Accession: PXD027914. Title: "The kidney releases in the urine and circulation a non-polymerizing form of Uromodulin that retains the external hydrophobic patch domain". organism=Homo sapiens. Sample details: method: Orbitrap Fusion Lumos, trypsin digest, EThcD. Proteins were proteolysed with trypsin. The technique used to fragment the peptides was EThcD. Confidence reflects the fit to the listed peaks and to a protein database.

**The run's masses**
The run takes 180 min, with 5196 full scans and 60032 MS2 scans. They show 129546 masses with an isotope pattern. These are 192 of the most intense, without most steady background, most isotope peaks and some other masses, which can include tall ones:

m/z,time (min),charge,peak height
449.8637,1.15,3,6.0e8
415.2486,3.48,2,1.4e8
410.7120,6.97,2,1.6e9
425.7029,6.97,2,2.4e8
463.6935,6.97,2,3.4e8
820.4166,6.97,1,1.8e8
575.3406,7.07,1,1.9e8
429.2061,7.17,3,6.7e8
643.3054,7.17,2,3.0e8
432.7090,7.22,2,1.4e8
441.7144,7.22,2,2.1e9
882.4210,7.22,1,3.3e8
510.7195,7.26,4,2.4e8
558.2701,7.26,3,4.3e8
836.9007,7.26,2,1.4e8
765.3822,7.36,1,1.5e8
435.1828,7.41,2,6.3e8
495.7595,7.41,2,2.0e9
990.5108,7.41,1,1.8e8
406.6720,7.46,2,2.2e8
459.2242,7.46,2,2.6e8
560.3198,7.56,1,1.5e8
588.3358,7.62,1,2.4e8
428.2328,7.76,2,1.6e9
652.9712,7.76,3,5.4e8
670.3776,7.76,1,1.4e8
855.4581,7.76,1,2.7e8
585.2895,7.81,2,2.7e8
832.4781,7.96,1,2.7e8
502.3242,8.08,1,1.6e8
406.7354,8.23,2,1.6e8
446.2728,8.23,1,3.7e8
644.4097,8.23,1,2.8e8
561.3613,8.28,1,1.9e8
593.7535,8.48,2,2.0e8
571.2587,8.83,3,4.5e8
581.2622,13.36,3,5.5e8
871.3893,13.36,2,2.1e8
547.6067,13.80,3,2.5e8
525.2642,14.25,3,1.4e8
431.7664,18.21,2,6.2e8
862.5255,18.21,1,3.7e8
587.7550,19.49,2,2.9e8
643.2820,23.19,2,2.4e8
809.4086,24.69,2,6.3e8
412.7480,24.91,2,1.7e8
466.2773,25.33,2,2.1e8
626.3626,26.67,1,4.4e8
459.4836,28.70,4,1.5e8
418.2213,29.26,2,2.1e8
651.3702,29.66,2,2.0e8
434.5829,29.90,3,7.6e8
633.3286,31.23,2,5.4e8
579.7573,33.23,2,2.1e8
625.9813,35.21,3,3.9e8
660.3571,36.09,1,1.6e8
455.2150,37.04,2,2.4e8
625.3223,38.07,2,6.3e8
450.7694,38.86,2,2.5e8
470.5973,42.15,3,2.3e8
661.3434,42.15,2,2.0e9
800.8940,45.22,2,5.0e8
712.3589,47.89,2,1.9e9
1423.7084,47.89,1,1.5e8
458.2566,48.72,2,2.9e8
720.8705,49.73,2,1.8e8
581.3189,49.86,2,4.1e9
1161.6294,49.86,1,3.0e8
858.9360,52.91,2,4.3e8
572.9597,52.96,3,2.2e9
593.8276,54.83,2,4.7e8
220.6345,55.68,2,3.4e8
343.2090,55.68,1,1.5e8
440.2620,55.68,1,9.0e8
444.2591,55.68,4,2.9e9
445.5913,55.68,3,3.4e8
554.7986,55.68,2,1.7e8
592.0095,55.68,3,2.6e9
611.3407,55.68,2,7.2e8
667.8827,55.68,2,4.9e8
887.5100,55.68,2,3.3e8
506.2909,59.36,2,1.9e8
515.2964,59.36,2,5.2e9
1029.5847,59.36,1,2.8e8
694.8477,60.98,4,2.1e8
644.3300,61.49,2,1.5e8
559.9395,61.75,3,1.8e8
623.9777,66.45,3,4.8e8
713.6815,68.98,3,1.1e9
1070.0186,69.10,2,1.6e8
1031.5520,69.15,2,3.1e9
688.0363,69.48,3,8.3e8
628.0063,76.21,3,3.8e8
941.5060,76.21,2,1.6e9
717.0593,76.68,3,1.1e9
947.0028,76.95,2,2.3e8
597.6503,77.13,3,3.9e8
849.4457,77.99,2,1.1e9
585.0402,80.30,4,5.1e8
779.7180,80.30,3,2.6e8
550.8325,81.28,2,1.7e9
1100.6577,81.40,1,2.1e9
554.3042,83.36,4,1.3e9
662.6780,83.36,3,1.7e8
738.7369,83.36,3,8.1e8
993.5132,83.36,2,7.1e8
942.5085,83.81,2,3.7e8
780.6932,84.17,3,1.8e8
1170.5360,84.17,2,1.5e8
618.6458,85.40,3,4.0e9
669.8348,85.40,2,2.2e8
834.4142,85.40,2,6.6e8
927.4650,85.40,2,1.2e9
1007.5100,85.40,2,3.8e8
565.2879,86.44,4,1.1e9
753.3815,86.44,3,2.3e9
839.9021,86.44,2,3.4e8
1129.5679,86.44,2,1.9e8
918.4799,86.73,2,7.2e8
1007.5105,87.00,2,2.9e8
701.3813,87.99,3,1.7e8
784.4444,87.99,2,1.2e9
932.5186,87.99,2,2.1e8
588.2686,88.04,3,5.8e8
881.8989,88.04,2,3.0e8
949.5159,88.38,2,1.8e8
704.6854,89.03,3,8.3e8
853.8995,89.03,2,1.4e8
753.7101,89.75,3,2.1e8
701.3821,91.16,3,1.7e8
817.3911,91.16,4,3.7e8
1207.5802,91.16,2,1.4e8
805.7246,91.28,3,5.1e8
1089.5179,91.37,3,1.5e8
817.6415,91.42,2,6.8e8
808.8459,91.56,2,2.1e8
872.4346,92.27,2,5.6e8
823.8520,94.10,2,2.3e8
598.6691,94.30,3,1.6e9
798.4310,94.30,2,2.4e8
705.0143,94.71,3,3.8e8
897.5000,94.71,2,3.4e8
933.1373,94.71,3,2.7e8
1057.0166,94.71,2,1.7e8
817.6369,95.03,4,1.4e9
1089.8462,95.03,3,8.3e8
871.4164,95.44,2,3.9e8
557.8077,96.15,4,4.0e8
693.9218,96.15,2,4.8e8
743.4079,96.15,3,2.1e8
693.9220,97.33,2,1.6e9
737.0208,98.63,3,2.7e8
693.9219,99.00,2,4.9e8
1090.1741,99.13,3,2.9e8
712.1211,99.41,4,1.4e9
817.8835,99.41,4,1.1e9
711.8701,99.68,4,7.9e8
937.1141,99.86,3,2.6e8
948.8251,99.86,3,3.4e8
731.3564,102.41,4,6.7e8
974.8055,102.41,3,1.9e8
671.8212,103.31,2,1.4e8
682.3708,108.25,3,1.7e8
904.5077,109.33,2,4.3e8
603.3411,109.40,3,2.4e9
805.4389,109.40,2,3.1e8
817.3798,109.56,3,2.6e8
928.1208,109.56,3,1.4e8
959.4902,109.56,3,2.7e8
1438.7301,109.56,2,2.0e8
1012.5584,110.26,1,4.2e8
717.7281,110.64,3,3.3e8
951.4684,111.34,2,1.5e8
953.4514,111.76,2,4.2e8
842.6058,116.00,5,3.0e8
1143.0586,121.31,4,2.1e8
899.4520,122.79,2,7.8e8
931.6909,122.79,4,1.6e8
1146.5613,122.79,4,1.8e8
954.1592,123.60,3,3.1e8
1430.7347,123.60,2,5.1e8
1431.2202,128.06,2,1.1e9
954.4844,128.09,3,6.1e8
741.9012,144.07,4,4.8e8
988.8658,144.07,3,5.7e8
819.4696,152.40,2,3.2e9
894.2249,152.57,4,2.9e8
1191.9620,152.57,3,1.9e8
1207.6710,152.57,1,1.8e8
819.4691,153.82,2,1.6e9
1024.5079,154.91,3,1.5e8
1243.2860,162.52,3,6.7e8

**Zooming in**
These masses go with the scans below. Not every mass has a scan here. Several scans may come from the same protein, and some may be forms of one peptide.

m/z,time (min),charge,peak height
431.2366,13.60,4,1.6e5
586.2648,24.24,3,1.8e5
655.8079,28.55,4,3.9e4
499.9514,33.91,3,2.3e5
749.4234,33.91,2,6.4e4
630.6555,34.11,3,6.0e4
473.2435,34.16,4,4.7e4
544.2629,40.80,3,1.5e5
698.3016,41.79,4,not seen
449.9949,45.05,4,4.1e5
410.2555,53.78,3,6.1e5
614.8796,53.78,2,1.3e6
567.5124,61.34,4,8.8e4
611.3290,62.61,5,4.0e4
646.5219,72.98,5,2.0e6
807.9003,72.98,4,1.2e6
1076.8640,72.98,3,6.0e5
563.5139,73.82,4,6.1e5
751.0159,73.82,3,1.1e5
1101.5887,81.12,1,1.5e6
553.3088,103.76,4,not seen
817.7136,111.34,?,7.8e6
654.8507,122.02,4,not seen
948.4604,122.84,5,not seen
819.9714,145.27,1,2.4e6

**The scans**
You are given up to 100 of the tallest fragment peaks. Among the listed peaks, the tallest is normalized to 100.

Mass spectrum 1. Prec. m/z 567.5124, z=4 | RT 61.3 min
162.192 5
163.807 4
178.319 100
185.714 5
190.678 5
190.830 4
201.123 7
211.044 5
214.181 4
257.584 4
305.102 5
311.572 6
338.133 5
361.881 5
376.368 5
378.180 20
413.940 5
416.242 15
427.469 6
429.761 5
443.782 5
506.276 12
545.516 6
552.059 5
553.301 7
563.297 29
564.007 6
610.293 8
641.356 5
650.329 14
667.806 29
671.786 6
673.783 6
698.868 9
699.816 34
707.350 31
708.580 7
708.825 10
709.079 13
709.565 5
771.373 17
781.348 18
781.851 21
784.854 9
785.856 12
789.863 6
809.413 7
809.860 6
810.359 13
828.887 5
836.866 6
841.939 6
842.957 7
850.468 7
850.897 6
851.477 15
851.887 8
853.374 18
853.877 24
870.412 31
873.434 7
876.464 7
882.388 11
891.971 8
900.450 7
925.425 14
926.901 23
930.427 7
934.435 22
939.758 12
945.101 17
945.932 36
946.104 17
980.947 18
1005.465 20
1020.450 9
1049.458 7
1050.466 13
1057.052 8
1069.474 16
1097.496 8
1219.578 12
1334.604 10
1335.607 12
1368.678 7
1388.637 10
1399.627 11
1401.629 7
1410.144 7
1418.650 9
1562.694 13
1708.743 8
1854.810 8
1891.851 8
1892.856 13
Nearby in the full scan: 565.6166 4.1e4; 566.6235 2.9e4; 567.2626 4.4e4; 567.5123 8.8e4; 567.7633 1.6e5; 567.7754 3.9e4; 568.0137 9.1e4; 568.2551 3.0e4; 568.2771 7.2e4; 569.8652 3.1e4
Identified fragments: 201.123 (b2+), 378.180 (c3+), 416.242 (z3+), 506.276 (c4+), 553.301 (z4+), 563.297 (c5+), 610.293 (c11++), 650.329 (c6+), 667.806 (c12++), 699.816 (z11++), 707.350 (c7+), 771.373 (z6+), 781.348 (z12++), 781.851 (z12++ M+1), 784.854 (c14++), 809.860 (z13++), 870.412 (c8+), 926.901 (c16++), 934.435 (z7+), 945.932 (z16++), 1049.458 (z8+), 1050.466 (z8+H+), 1069.474 (c18++), 1219.578 (c11+), 1334.604 (c12+), 1335.607 (c12+ M+1), 1399.627 (z11+H+), 1562.694 (z12+H+)
Interpretation: ISC[+57.0215]KGSGYTFTDYAM[+15.9949]HWVK
ID confidence: confident

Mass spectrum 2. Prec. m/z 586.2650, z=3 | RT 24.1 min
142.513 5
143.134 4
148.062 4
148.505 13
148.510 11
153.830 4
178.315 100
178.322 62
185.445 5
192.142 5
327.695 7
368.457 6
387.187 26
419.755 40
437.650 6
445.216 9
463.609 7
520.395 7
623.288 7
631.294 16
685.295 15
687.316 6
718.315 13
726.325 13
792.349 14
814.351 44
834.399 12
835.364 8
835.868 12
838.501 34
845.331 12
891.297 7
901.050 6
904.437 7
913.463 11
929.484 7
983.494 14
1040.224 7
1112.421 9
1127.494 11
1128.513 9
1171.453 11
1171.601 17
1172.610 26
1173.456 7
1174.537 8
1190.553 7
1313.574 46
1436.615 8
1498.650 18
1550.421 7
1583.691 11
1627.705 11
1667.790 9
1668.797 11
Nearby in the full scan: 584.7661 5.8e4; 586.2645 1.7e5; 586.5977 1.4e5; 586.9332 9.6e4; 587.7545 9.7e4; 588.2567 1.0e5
Identified fragments: 445.216 (z4+), 631.294 (z5+), 685.295 (c6+), 687.316 (y6-NH3+), 718.315 (z12++), 726.325 (y12++), 814.351 (c14++), 835.364 (z14++), 835.868 (z14++ M+1), 845.331 (c7+), 913.463 (z8+), 929.484 (y8+), 1127.494 (c10+), 1174.537 (z10+), 1190.553 (y10+), 1313.574 (c11+), 1498.650 (c13+), 1583.691 (z13+H+), 1627.705 (c14+)
Interpretation: ASFTC[+57.0215]TC[+57.0215]KPGWQGEK
ID confidence: confident

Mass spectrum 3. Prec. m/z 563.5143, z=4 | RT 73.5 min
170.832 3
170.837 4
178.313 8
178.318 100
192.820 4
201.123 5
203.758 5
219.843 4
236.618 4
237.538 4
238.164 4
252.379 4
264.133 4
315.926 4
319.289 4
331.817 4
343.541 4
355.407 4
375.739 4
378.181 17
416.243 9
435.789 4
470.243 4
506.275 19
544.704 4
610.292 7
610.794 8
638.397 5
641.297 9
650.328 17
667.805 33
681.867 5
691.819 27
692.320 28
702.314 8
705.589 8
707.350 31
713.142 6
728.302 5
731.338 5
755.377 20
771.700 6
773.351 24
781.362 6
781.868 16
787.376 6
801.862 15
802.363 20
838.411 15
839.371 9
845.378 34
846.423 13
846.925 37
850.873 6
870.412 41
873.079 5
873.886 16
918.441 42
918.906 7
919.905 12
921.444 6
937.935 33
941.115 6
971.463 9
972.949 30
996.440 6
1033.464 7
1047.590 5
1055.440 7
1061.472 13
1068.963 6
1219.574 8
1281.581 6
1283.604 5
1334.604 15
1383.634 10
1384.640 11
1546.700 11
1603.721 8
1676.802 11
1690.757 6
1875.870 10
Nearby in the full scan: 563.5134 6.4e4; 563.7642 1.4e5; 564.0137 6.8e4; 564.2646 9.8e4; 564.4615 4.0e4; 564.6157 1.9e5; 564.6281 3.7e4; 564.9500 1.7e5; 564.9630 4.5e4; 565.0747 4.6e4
Against scan 1, this peptide measures about 15.99 Da lighter. The peaks in common include that scan's c6+, c7+, c8+, c11+, c11++, c12+, c12++ and z3+. Shifted by that mass, divided by the ion's charge: that scan's c16++ to 918.906, c18++ to 1061.472, z6+ to 755.377, z7+ to 918.441, z8+ to 1033.464.
Identified fragments: 201.123 (b2+), 378.181 (c3+), 416.243 (z3+), 506.275 (c4+), 610.292 (c11++), 610.794 (c11++ M+1), 641.297 (z10++), 650.328 (c6+), 667.805 (c12++), 691.819 (z11++), 692.320 (z11++ M+1), 702.314 (b18+++), 707.350 (c7+), 755.377 (z6+), 773.351 (z12++), 781.362 (y12++), 801.862 (z13++), 802.363 (z13++ M+1), 845.378 (z14++), 870.412 (c8+), 873.886 (z15++), 918.441 (z7+), 918.906 (c16++), 937.935 (z16++), 971.463 (c9+), 1033.464 (z8+), 1061.472 (c18++), 1219.574 (c11+), 1281.581 (z10+), 1334.604 (c12+), 1383.634 (z11+H+), 1384.640 (z11+H+ M+1), 1546.700 (z12+H+), 1603.721 (z13+H+), 1690.757 (z14+H+), 1875.870 (z16+H+)
Interpretation: ISC[+57.0215]KGSGYTFTDYAMHWVK
ID confidence: confident

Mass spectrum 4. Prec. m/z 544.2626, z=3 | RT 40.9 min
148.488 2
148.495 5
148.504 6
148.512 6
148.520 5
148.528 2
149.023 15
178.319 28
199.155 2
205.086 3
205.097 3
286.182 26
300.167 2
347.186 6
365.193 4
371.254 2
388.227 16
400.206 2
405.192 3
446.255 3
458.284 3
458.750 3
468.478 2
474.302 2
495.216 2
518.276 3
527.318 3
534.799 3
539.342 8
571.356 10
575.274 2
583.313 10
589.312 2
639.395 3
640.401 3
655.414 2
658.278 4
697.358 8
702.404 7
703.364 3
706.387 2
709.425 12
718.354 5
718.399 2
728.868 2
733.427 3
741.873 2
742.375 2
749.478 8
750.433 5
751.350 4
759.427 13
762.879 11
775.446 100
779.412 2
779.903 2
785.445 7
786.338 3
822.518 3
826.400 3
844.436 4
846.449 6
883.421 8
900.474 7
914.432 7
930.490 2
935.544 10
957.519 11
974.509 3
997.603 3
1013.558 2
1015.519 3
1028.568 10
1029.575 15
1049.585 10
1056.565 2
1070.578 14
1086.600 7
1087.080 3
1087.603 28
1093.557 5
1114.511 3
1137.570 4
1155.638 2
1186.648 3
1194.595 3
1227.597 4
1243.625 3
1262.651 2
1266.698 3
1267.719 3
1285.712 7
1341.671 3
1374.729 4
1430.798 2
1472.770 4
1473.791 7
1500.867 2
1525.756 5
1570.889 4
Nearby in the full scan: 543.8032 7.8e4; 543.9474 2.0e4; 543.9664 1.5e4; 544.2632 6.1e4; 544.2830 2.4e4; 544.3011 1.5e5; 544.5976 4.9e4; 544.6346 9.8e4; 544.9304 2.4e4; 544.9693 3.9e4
Identified fragments: 405.192 (c3+), 495.216 (z4+), 518.276 (c4+), 589.312 (c5+), 658.278 (z5+), 718.354 (c6+), 751.350 (c12++), 786.338 (z6+), 846.449 (c7+), 914.432 (z7+), 974.509 (c8+), 1114.511 (z9+), 1137.570 (c9+), 1194.595 (c10+), 1227.597 (z10+), 1243.625 (y10+), 1341.671 (c11+)
Interpretation: C[+57.0215]NLLAEKQYGFC[+57.0215]K
ID confidence: probable

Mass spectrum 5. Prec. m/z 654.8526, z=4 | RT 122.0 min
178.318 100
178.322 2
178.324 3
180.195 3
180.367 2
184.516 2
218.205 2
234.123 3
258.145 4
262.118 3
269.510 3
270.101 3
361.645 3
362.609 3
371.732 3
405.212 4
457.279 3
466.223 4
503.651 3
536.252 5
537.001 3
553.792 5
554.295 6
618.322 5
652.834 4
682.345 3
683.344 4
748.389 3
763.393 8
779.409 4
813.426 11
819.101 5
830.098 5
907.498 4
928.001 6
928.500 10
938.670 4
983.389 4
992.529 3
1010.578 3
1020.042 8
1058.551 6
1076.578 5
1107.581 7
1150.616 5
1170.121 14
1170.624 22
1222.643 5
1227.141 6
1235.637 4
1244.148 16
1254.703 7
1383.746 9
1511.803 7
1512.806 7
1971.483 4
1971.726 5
Identified fragments: 234.123 (a2+), 262.118 (b2+), 466.223 (z4+), 553.792 (z10++), 554.295 (z10++ M+1), 682.345 (z12++), 763.393 (z7+), 779.409 (y7+), 813.426 (c13++), 907.498 (y8+), 928.001 (c15++), 928.500 (c15++ M+1), 992.529 (z9+), 1010.578 (c8+), 1020.042 (c17++), 1076.578 (c18++), 1107.581 (z10+H+), 1170.121 (z20++), 1170.624 (z20++ M+1), 1227.141 (z21++), 1235.637 (b21++), 1244.148 (c21++), 1254.703 (c10+), 1383.746 (c11+), 1511.803 (c12+), 1512.806 (c12+ M+1)
Interpretation: FNKPFVFLMIEQNTKSPLFMGK
ID confidence: confident

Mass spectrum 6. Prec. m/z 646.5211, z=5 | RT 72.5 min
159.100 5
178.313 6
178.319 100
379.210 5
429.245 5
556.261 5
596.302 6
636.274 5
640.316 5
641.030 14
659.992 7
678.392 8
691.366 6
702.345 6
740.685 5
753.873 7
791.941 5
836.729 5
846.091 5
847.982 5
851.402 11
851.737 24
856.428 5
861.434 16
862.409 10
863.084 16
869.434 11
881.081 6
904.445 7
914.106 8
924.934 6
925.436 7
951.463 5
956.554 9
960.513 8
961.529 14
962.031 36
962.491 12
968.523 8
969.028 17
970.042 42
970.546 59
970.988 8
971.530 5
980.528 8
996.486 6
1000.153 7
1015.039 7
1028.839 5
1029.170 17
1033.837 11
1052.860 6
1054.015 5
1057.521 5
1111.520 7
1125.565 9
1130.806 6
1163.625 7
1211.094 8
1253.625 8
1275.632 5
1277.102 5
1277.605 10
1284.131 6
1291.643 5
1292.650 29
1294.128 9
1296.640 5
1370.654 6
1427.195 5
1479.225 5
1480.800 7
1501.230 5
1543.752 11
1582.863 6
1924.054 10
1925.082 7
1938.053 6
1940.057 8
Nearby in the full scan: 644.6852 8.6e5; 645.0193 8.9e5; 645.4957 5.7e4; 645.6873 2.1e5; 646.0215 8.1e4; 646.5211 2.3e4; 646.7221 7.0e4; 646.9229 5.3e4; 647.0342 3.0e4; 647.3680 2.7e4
Identified fragments: 379.210 (z3+), 556.261 (c10++), 636.274 (c11++), 640.316 (c5+), 678.392 (z6+), 691.366 (z12++), 702.345 (c18+++), 740.685 (c19+++), 851.402 (c22+++), 851.737 (c22+++ M+1), 869.434 (y23+++), 924.934 (c16++), 925.436 (c16++ M+1), 996.486 (c9+), 1000.153 (c26+++), 1028.839 (z27+++), 1029.170 (z27+++ M+1), 1033.837 (c27+++), 1111.520 (c10+), 1125.565 (z10+), 1253.625 (z11+), 1427.195 (y25-H2O++)
Interpretation: QQTQHAVEGDC[+57.0215]DIHVLKQDGQFSVLFTK
ID confidence: probable

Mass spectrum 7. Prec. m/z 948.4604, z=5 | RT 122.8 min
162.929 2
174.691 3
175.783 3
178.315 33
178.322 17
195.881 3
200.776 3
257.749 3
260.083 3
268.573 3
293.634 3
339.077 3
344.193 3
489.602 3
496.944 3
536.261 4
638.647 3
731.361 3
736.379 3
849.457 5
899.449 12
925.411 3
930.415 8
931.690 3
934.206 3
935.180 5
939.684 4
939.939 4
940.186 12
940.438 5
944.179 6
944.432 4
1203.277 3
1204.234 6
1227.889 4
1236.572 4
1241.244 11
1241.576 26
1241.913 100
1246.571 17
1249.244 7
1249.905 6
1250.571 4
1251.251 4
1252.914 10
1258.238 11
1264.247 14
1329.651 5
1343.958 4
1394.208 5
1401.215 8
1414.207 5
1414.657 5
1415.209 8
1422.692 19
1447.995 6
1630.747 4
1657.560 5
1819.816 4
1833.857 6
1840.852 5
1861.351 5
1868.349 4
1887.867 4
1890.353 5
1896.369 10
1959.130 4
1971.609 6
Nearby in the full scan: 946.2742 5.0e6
Identified fragments: -
Interpretation: unassigned

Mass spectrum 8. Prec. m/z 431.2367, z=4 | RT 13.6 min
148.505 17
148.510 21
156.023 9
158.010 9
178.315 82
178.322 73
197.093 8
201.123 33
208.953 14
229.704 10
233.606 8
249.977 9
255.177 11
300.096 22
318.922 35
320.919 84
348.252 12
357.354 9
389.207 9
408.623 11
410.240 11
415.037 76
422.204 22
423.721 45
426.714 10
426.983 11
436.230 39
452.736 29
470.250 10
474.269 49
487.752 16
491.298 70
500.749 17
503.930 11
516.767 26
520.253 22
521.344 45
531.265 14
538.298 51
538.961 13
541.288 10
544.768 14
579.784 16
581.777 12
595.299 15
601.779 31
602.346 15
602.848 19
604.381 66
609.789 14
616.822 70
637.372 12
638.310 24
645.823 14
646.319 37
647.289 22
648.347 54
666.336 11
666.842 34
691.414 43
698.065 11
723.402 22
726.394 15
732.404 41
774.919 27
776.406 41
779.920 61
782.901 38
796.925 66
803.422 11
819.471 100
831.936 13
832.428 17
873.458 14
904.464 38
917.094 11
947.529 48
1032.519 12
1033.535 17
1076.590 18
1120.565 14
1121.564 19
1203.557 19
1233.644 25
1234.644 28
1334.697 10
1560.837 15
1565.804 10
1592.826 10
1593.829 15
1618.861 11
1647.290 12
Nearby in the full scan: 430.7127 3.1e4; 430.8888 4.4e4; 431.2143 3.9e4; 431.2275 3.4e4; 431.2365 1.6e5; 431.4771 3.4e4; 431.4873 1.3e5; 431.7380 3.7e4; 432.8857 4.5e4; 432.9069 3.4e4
Identified fragments: 201.123 (internal LS), 410.240 (c7++), 426.983 (precursor-NH3++++), 452.736 (z7++), 474.269 (b4+), 491.298 (c4+), 516.767 (z8++), 520.253 (z4+), 538.298 (c9++), 602.346 (c10++), 602.848 (c10++ M+1), 604.381 (c5+), 616.822 (z10++), 648.347 (z5+), 691.414 (c6+), 732.404 (c12++), 776.406 (z6+), 779.920 (z13++), 796.925 (c13++), 819.471 (c7+), 904.464 (z7+), 947.529 (c8+), 1032.519 (z8+), 1033.535 (z8+H+), 1120.565 (z9+H+), 1121.564 (z9+H+ M+1), 1233.644 (z10+H+), 1234.644 (z10+H+ M+1), 1334.697 (z11+H+)
Interpretation: FKPTLSQQQKYPEK
ID confidence: confident

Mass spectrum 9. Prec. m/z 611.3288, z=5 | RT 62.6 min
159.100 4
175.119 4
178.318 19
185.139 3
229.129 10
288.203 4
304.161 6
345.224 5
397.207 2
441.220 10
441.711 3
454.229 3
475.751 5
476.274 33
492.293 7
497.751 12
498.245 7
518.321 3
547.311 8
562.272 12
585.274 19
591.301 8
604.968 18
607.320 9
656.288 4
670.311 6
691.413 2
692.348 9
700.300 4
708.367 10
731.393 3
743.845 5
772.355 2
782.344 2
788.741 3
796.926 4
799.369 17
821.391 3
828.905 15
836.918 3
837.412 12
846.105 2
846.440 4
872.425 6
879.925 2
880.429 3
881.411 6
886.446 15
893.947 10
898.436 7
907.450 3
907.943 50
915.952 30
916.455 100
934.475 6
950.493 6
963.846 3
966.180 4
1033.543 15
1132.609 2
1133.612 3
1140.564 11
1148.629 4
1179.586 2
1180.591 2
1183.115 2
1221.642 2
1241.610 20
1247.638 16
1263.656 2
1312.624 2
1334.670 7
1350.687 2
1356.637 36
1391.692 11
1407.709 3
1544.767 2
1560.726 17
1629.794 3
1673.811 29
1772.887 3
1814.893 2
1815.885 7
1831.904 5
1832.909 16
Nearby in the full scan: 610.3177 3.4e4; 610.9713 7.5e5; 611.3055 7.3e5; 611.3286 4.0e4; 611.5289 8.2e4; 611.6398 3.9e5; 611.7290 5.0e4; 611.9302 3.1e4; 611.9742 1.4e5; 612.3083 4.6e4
Identified fragments: 159.100 (z1+), 175.119 (y1+), 229.129 (b4-NH3++), 345.224 (a3+), 518.321 (z4+), 691.413 (c6+), 708.367 (y18+++), 731.393 (z13++), 796.926 (c13++), 846.105 (c22+++), 846.440 (c22+++ M+1), 963.846 (z25+++), 1179.586 (b20-NH3++), 1221.642 (y11+)
Interpretation: FKPTLSQQQKYPEKQDTVIDGSFIVR
ID confidence: probable
Another precursor seems to contribute: ASQHGSDVVIETDFGLR, 3+, precursor 610.97. Ions: 288.203 (y2+), 492.293 (y4+), 607.320 (y5+), 782.344 (b8+), 837.412 (y7+), 881.411 (b9+), 950.493 (y8+), 1148.629 (y10+), 1263.656 (y11+), 1350.687 (y12+), 1407.709 (y13+), 1544.767 (y14+)

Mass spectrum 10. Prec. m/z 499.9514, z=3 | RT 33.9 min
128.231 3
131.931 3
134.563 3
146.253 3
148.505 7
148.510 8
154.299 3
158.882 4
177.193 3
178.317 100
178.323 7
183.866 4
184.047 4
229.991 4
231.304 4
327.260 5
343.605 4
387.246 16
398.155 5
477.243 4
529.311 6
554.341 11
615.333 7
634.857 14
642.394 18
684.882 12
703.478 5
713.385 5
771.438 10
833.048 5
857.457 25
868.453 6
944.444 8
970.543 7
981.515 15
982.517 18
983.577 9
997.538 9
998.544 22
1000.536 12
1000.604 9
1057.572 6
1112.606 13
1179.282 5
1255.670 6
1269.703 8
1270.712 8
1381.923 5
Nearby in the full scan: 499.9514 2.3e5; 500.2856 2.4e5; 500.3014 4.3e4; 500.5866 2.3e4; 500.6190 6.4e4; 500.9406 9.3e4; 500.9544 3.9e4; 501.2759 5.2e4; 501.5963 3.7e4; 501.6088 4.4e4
Identified fragments: 387.246 (c3+), 529.311 (z5+), 615.333 (c5+), 634.857 (z11++), 642.394 (z6+), 684.882 (c12++), 771.438 (z7+), 857.457 (c7+), 970.543 (c8+), 1057.572 (c9+), 1112.606 (z10+), 1255.670 (c11+)
Interpretation: VNRNNLELSTPLK
ID confidence: confident

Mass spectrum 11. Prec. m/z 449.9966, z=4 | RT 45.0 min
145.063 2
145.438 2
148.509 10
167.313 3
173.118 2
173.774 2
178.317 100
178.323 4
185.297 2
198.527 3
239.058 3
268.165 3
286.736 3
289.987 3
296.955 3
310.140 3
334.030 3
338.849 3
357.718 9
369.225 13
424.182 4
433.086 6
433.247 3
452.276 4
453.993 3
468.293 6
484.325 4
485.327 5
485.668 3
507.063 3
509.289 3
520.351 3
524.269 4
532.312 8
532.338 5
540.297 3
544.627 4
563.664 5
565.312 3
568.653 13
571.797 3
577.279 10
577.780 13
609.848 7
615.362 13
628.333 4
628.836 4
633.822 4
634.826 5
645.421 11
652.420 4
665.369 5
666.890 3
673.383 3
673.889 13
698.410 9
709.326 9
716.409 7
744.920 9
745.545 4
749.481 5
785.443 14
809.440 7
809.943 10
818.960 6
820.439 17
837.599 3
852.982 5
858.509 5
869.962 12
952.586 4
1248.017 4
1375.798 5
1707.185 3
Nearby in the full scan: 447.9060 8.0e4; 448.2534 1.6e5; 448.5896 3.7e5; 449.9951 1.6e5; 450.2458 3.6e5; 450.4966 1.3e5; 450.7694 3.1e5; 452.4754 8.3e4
Identified fragments: 310.140 (c2+), 369.225 (y9+++), 424.182 (c4+), 532.338 (z4+), 577.279 (c10++), 577.780 (c10++ M+1), 609.848 (z10++), 633.822 (c11++), 645.421 (z5+), 709.326 (c6+), 716.409 (z12++), 744.920 (z13++), 809.440 (z14++), 809.943 (z14++ M+1), 820.439 (c14++), 952.586 (z8+), 1375.798 (z11+H+)
Interpretation: YEGGREHVAHLLFLR
ID confidence: confident
Another precursor seems to contribute: VSVFVPPR, 2+, precursor 450.77. Ions: 433.247 (b4+), 468.293 (y4+), 532.312 (b5+), 615.362 (y5+)

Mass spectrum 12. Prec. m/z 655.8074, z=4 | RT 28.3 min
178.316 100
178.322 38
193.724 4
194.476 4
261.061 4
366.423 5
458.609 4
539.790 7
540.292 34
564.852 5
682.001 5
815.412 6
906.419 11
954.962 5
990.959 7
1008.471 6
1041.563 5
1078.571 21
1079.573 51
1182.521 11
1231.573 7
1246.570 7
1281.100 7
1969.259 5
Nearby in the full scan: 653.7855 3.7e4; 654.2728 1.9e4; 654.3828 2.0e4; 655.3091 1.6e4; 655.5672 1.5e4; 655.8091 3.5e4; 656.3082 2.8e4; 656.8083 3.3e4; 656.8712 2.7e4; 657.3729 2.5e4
Identified fragments: -
Interpretation: no reliable match

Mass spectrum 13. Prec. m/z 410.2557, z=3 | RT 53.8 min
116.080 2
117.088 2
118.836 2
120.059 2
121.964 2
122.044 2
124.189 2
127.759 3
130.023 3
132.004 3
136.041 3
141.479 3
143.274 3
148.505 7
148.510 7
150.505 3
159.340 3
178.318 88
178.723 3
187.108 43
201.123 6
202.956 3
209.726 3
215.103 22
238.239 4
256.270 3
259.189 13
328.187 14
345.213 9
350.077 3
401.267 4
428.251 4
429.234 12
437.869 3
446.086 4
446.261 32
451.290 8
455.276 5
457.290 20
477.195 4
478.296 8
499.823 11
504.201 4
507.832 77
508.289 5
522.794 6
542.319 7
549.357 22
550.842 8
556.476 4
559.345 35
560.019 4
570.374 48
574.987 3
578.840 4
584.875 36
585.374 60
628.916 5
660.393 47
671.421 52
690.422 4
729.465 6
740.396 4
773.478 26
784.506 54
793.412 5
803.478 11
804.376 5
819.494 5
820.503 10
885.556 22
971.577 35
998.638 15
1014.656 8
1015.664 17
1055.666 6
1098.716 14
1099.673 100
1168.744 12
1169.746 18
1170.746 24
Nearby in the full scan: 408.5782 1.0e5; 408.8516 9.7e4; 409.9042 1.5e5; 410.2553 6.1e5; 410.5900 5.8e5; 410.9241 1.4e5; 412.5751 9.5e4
Identified fragments: 187.108 (a2+), 201.123 (y2-NH3+), 215.103 (b2+), 328.187 (b3+), 345.213 (c3+), 451.290 (y8++), 499.823 (z9++), 507.832 (y9++), 549.357 (z10++), 660.393 (y6+), 773.478 (y7+), 885.556 (z8+), 998.638 (z9+), 1014.656 (y9+), 1098.716 (z10+H+), 1099.673 (c10+)
Interpretation: DVIKILLESAK
ID confidence: probable

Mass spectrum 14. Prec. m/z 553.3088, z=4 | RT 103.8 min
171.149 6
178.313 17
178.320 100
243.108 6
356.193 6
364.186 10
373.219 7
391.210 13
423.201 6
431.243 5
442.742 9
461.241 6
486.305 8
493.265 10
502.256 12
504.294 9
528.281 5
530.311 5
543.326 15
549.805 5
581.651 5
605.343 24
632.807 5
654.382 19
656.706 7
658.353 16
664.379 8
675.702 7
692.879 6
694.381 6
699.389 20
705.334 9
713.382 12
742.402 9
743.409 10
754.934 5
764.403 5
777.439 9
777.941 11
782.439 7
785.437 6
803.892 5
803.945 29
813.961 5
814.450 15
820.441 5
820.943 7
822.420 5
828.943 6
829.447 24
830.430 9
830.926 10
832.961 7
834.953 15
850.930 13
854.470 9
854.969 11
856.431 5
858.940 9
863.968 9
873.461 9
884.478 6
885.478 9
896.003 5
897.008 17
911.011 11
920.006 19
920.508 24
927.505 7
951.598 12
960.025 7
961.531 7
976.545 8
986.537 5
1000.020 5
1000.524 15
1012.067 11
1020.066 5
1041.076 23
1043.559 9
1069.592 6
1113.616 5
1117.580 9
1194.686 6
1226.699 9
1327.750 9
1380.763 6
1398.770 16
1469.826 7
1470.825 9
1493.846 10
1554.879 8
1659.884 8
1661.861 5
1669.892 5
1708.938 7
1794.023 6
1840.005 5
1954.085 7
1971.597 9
Identified fragments: 243.108 (b4+), 356.193 (b5+), 373.219 (c5+), 391.210 (z3+), 442.742 (z8++), 486.305 (c6+), 493.265 (z9++), 504.294 (z4+), 543.326 (c7+), 549.805 (z10++), 605.343 (z5+), 656.706 (y17+++), 658.353 (c8+), 664.379 (c13++), 694.381 (c20+++), 699.389 (z12++), 742.402 (z6+), 743.409 (z6+H+), 777.439 (z13++), 777.941 (z13++ M+1), 803.945 (c16++), 814.450 (c9+), 834.953 (z14++), 854.470 (c17++), 854.969 (c17++ M+1), 884.478 (z8+), 885.478 (z8+H+), 911.011 (c18++), 920.006 (z16++), 920.508 (z16++ M+1), 976.545 (z17++), 986.537 (z9+H+), 1000.524 (c10+), 1012.067 (z18++), 1041.076 (c20++), 1113.616 (c11+), 1226.699 (c12+), 1327.750 (c13+), 1398.770 (z12+H+), 1469.826 (c15+), 1470.825 (c15+ M+1), 1554.879 (z13+H+), 1840.005 (z16+H+)
Interpretation: GGGALLGDRWILTAAHTLYPK
ID confidence: probable
Could also be: GGGALLGDRWILTAAHTIYPK (unlikely)
I/L variants: identical fragment masses.

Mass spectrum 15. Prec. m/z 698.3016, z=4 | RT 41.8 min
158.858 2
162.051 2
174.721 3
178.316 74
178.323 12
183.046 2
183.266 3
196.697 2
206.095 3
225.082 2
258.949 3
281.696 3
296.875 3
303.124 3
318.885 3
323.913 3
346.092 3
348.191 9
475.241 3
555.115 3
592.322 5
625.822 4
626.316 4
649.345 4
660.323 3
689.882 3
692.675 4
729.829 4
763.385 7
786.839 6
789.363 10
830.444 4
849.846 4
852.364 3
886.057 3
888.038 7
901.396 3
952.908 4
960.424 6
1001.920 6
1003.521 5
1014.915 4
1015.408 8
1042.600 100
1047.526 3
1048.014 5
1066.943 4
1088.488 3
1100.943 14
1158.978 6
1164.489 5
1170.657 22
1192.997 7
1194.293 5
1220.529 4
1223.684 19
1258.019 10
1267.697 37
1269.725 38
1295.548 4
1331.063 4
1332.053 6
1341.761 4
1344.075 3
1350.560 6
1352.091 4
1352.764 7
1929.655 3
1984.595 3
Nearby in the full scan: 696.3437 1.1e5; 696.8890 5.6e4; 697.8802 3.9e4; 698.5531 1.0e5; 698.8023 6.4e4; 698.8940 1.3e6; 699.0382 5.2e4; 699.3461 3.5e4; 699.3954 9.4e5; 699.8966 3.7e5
Identified fragments: 475.241 (c3+), 592.322 (z5+), 649.345 (z6+), 660.323 (c5+), 763.385 (z7+), 786.839 (z14++), 789.363 (c6+), 849.846 (c14++), 852.364 (z15++), 952.908 (y17++), 960.424 (c8+), 1001.920 (z18++), 1014.915 (c17++), 1015.408 (c17++ M+1), 1088.488 (c9+), 1158.978 (z21++), 1164.489 (c20++), 1192.997 (c21++), 1331.063 (c23++), 1350.560 (c11+)
Interpretation: WDRQGENGQMMSC[+57.0215]TC[+57.0215]LGNGKGEFK
ID confidence: confident

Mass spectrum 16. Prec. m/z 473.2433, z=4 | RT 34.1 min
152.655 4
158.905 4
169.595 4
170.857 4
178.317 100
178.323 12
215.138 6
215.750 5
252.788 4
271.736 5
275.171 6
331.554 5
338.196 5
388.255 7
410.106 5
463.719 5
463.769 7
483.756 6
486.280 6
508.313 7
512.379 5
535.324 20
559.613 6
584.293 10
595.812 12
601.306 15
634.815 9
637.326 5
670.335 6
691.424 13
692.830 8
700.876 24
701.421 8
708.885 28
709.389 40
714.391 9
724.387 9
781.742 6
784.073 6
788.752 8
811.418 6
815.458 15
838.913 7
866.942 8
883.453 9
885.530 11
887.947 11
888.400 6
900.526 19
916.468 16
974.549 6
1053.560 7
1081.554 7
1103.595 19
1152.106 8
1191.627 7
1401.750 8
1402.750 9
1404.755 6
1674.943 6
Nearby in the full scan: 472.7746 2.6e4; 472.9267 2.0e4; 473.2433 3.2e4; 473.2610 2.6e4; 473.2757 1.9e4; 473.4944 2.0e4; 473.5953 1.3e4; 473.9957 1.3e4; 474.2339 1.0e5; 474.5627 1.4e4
Identified fragments: 215.138 (b2+), 483.756 (z8++), 508.313 (c4+), 584.293 (z10++), 595.812 (c10++), 634.815 (z11++), 724.387 (c6+), 811.418 (c7+), 866.942 (c15++), 1053.560 (c9+), 1081.554 (z9+H+)
Interpretation: TLIYDTSNKHSWTPAR
ID confidence: probable

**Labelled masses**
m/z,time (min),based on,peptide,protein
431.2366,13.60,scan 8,FKPTLSQQQKYPEK,"ITIH4 of Bos taurus, a contaminant"
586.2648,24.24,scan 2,ASFTC[+57.0215]TC[+57.0215]KPGWQGEK,PROS1
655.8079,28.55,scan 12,unknown,-
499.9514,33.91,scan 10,VNRNNLELSTPLK,PROS1
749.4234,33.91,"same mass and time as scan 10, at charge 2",VNRNNLELSTPLK,PROS1
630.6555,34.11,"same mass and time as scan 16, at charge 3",TLIYDTSNKHSWTPAR,IGLV7-46
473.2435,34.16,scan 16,TLIYDTSNKHSWTPAR,IGLV7-46
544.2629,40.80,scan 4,C[+57.0215]NLLAEKQYGFC[+57.0215]K,"AHSG of Bos taurus, a contaminant"
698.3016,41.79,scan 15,WDRQGENGQMMSC[+57.0215]TC[+57.0215]LGNGKGEFK,FN1
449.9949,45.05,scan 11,YEGGREHVAHLLFLR,ORM2
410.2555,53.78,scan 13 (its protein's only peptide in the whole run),DVIKILLESAK,LINS1 (rests on one peptide)
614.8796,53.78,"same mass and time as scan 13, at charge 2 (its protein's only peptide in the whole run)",DVIKILLESAK,LINS1 (rests on one peptide)
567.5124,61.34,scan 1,ISC[+57.0215]KGSGYTFTDYAM[+15.9949]HWVK,-
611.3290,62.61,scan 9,FKPTLSQQQKYPEKQDTVIDGSFIVR,"ITIH4 of Bos taurus, a contaminant"
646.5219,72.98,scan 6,QQTQHAVEGDC[+57.0215]DIHVLKQDGQFSVLFTK,"AHSG of Bos taurus, a contaminant"
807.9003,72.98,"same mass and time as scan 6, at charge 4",QQTQHAVEGDC[+57.0215]DIHVLKQDGQFSVLFTK,"AHSG of Bos taurus, a contaminant"
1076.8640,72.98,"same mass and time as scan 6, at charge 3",QQTQHAVEGDC[+57.0215]DIHVLKQDGQFSVLFTK,"AHSG of Bos taurus, a contaminant"
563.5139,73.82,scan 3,ISC[+57.0215]KGSGYTFTDYAMHWVK,-
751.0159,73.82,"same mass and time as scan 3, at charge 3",ISC[+57.0215]KGSGYTFTDYAMHWVK,-
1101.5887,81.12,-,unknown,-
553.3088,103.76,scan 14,GGGALLGDRWILTAAHTLYPK,C1R (or a close relative)
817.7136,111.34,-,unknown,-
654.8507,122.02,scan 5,FNKPFVFLMIEQNTKSPLFMGK,SERPINA1
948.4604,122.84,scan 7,unknown,-
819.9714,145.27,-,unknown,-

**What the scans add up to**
- Scans 2 and 10: 2 peptides of Vitamin K-dependent protein S (PROS1, P07225). These scans cover residues 139-153 and 579-591 of its 676 residues.
- Scans 4 and 6: 2 peptides of Alpha-2-HS-glycoprotein (AHSG, P12763, Bos taurus), a common contaminant. These scans cover residues 104-131 and 219-231 of its 359 residues.
- Scans 8 and 9: 2 peptides of Inter-alpha-trypsin inhibitor heavy chain H4 (ITIH4, Q3T052, Bos taurus), a common contaminant. These scans cover residues 216-241 of its 916 residues.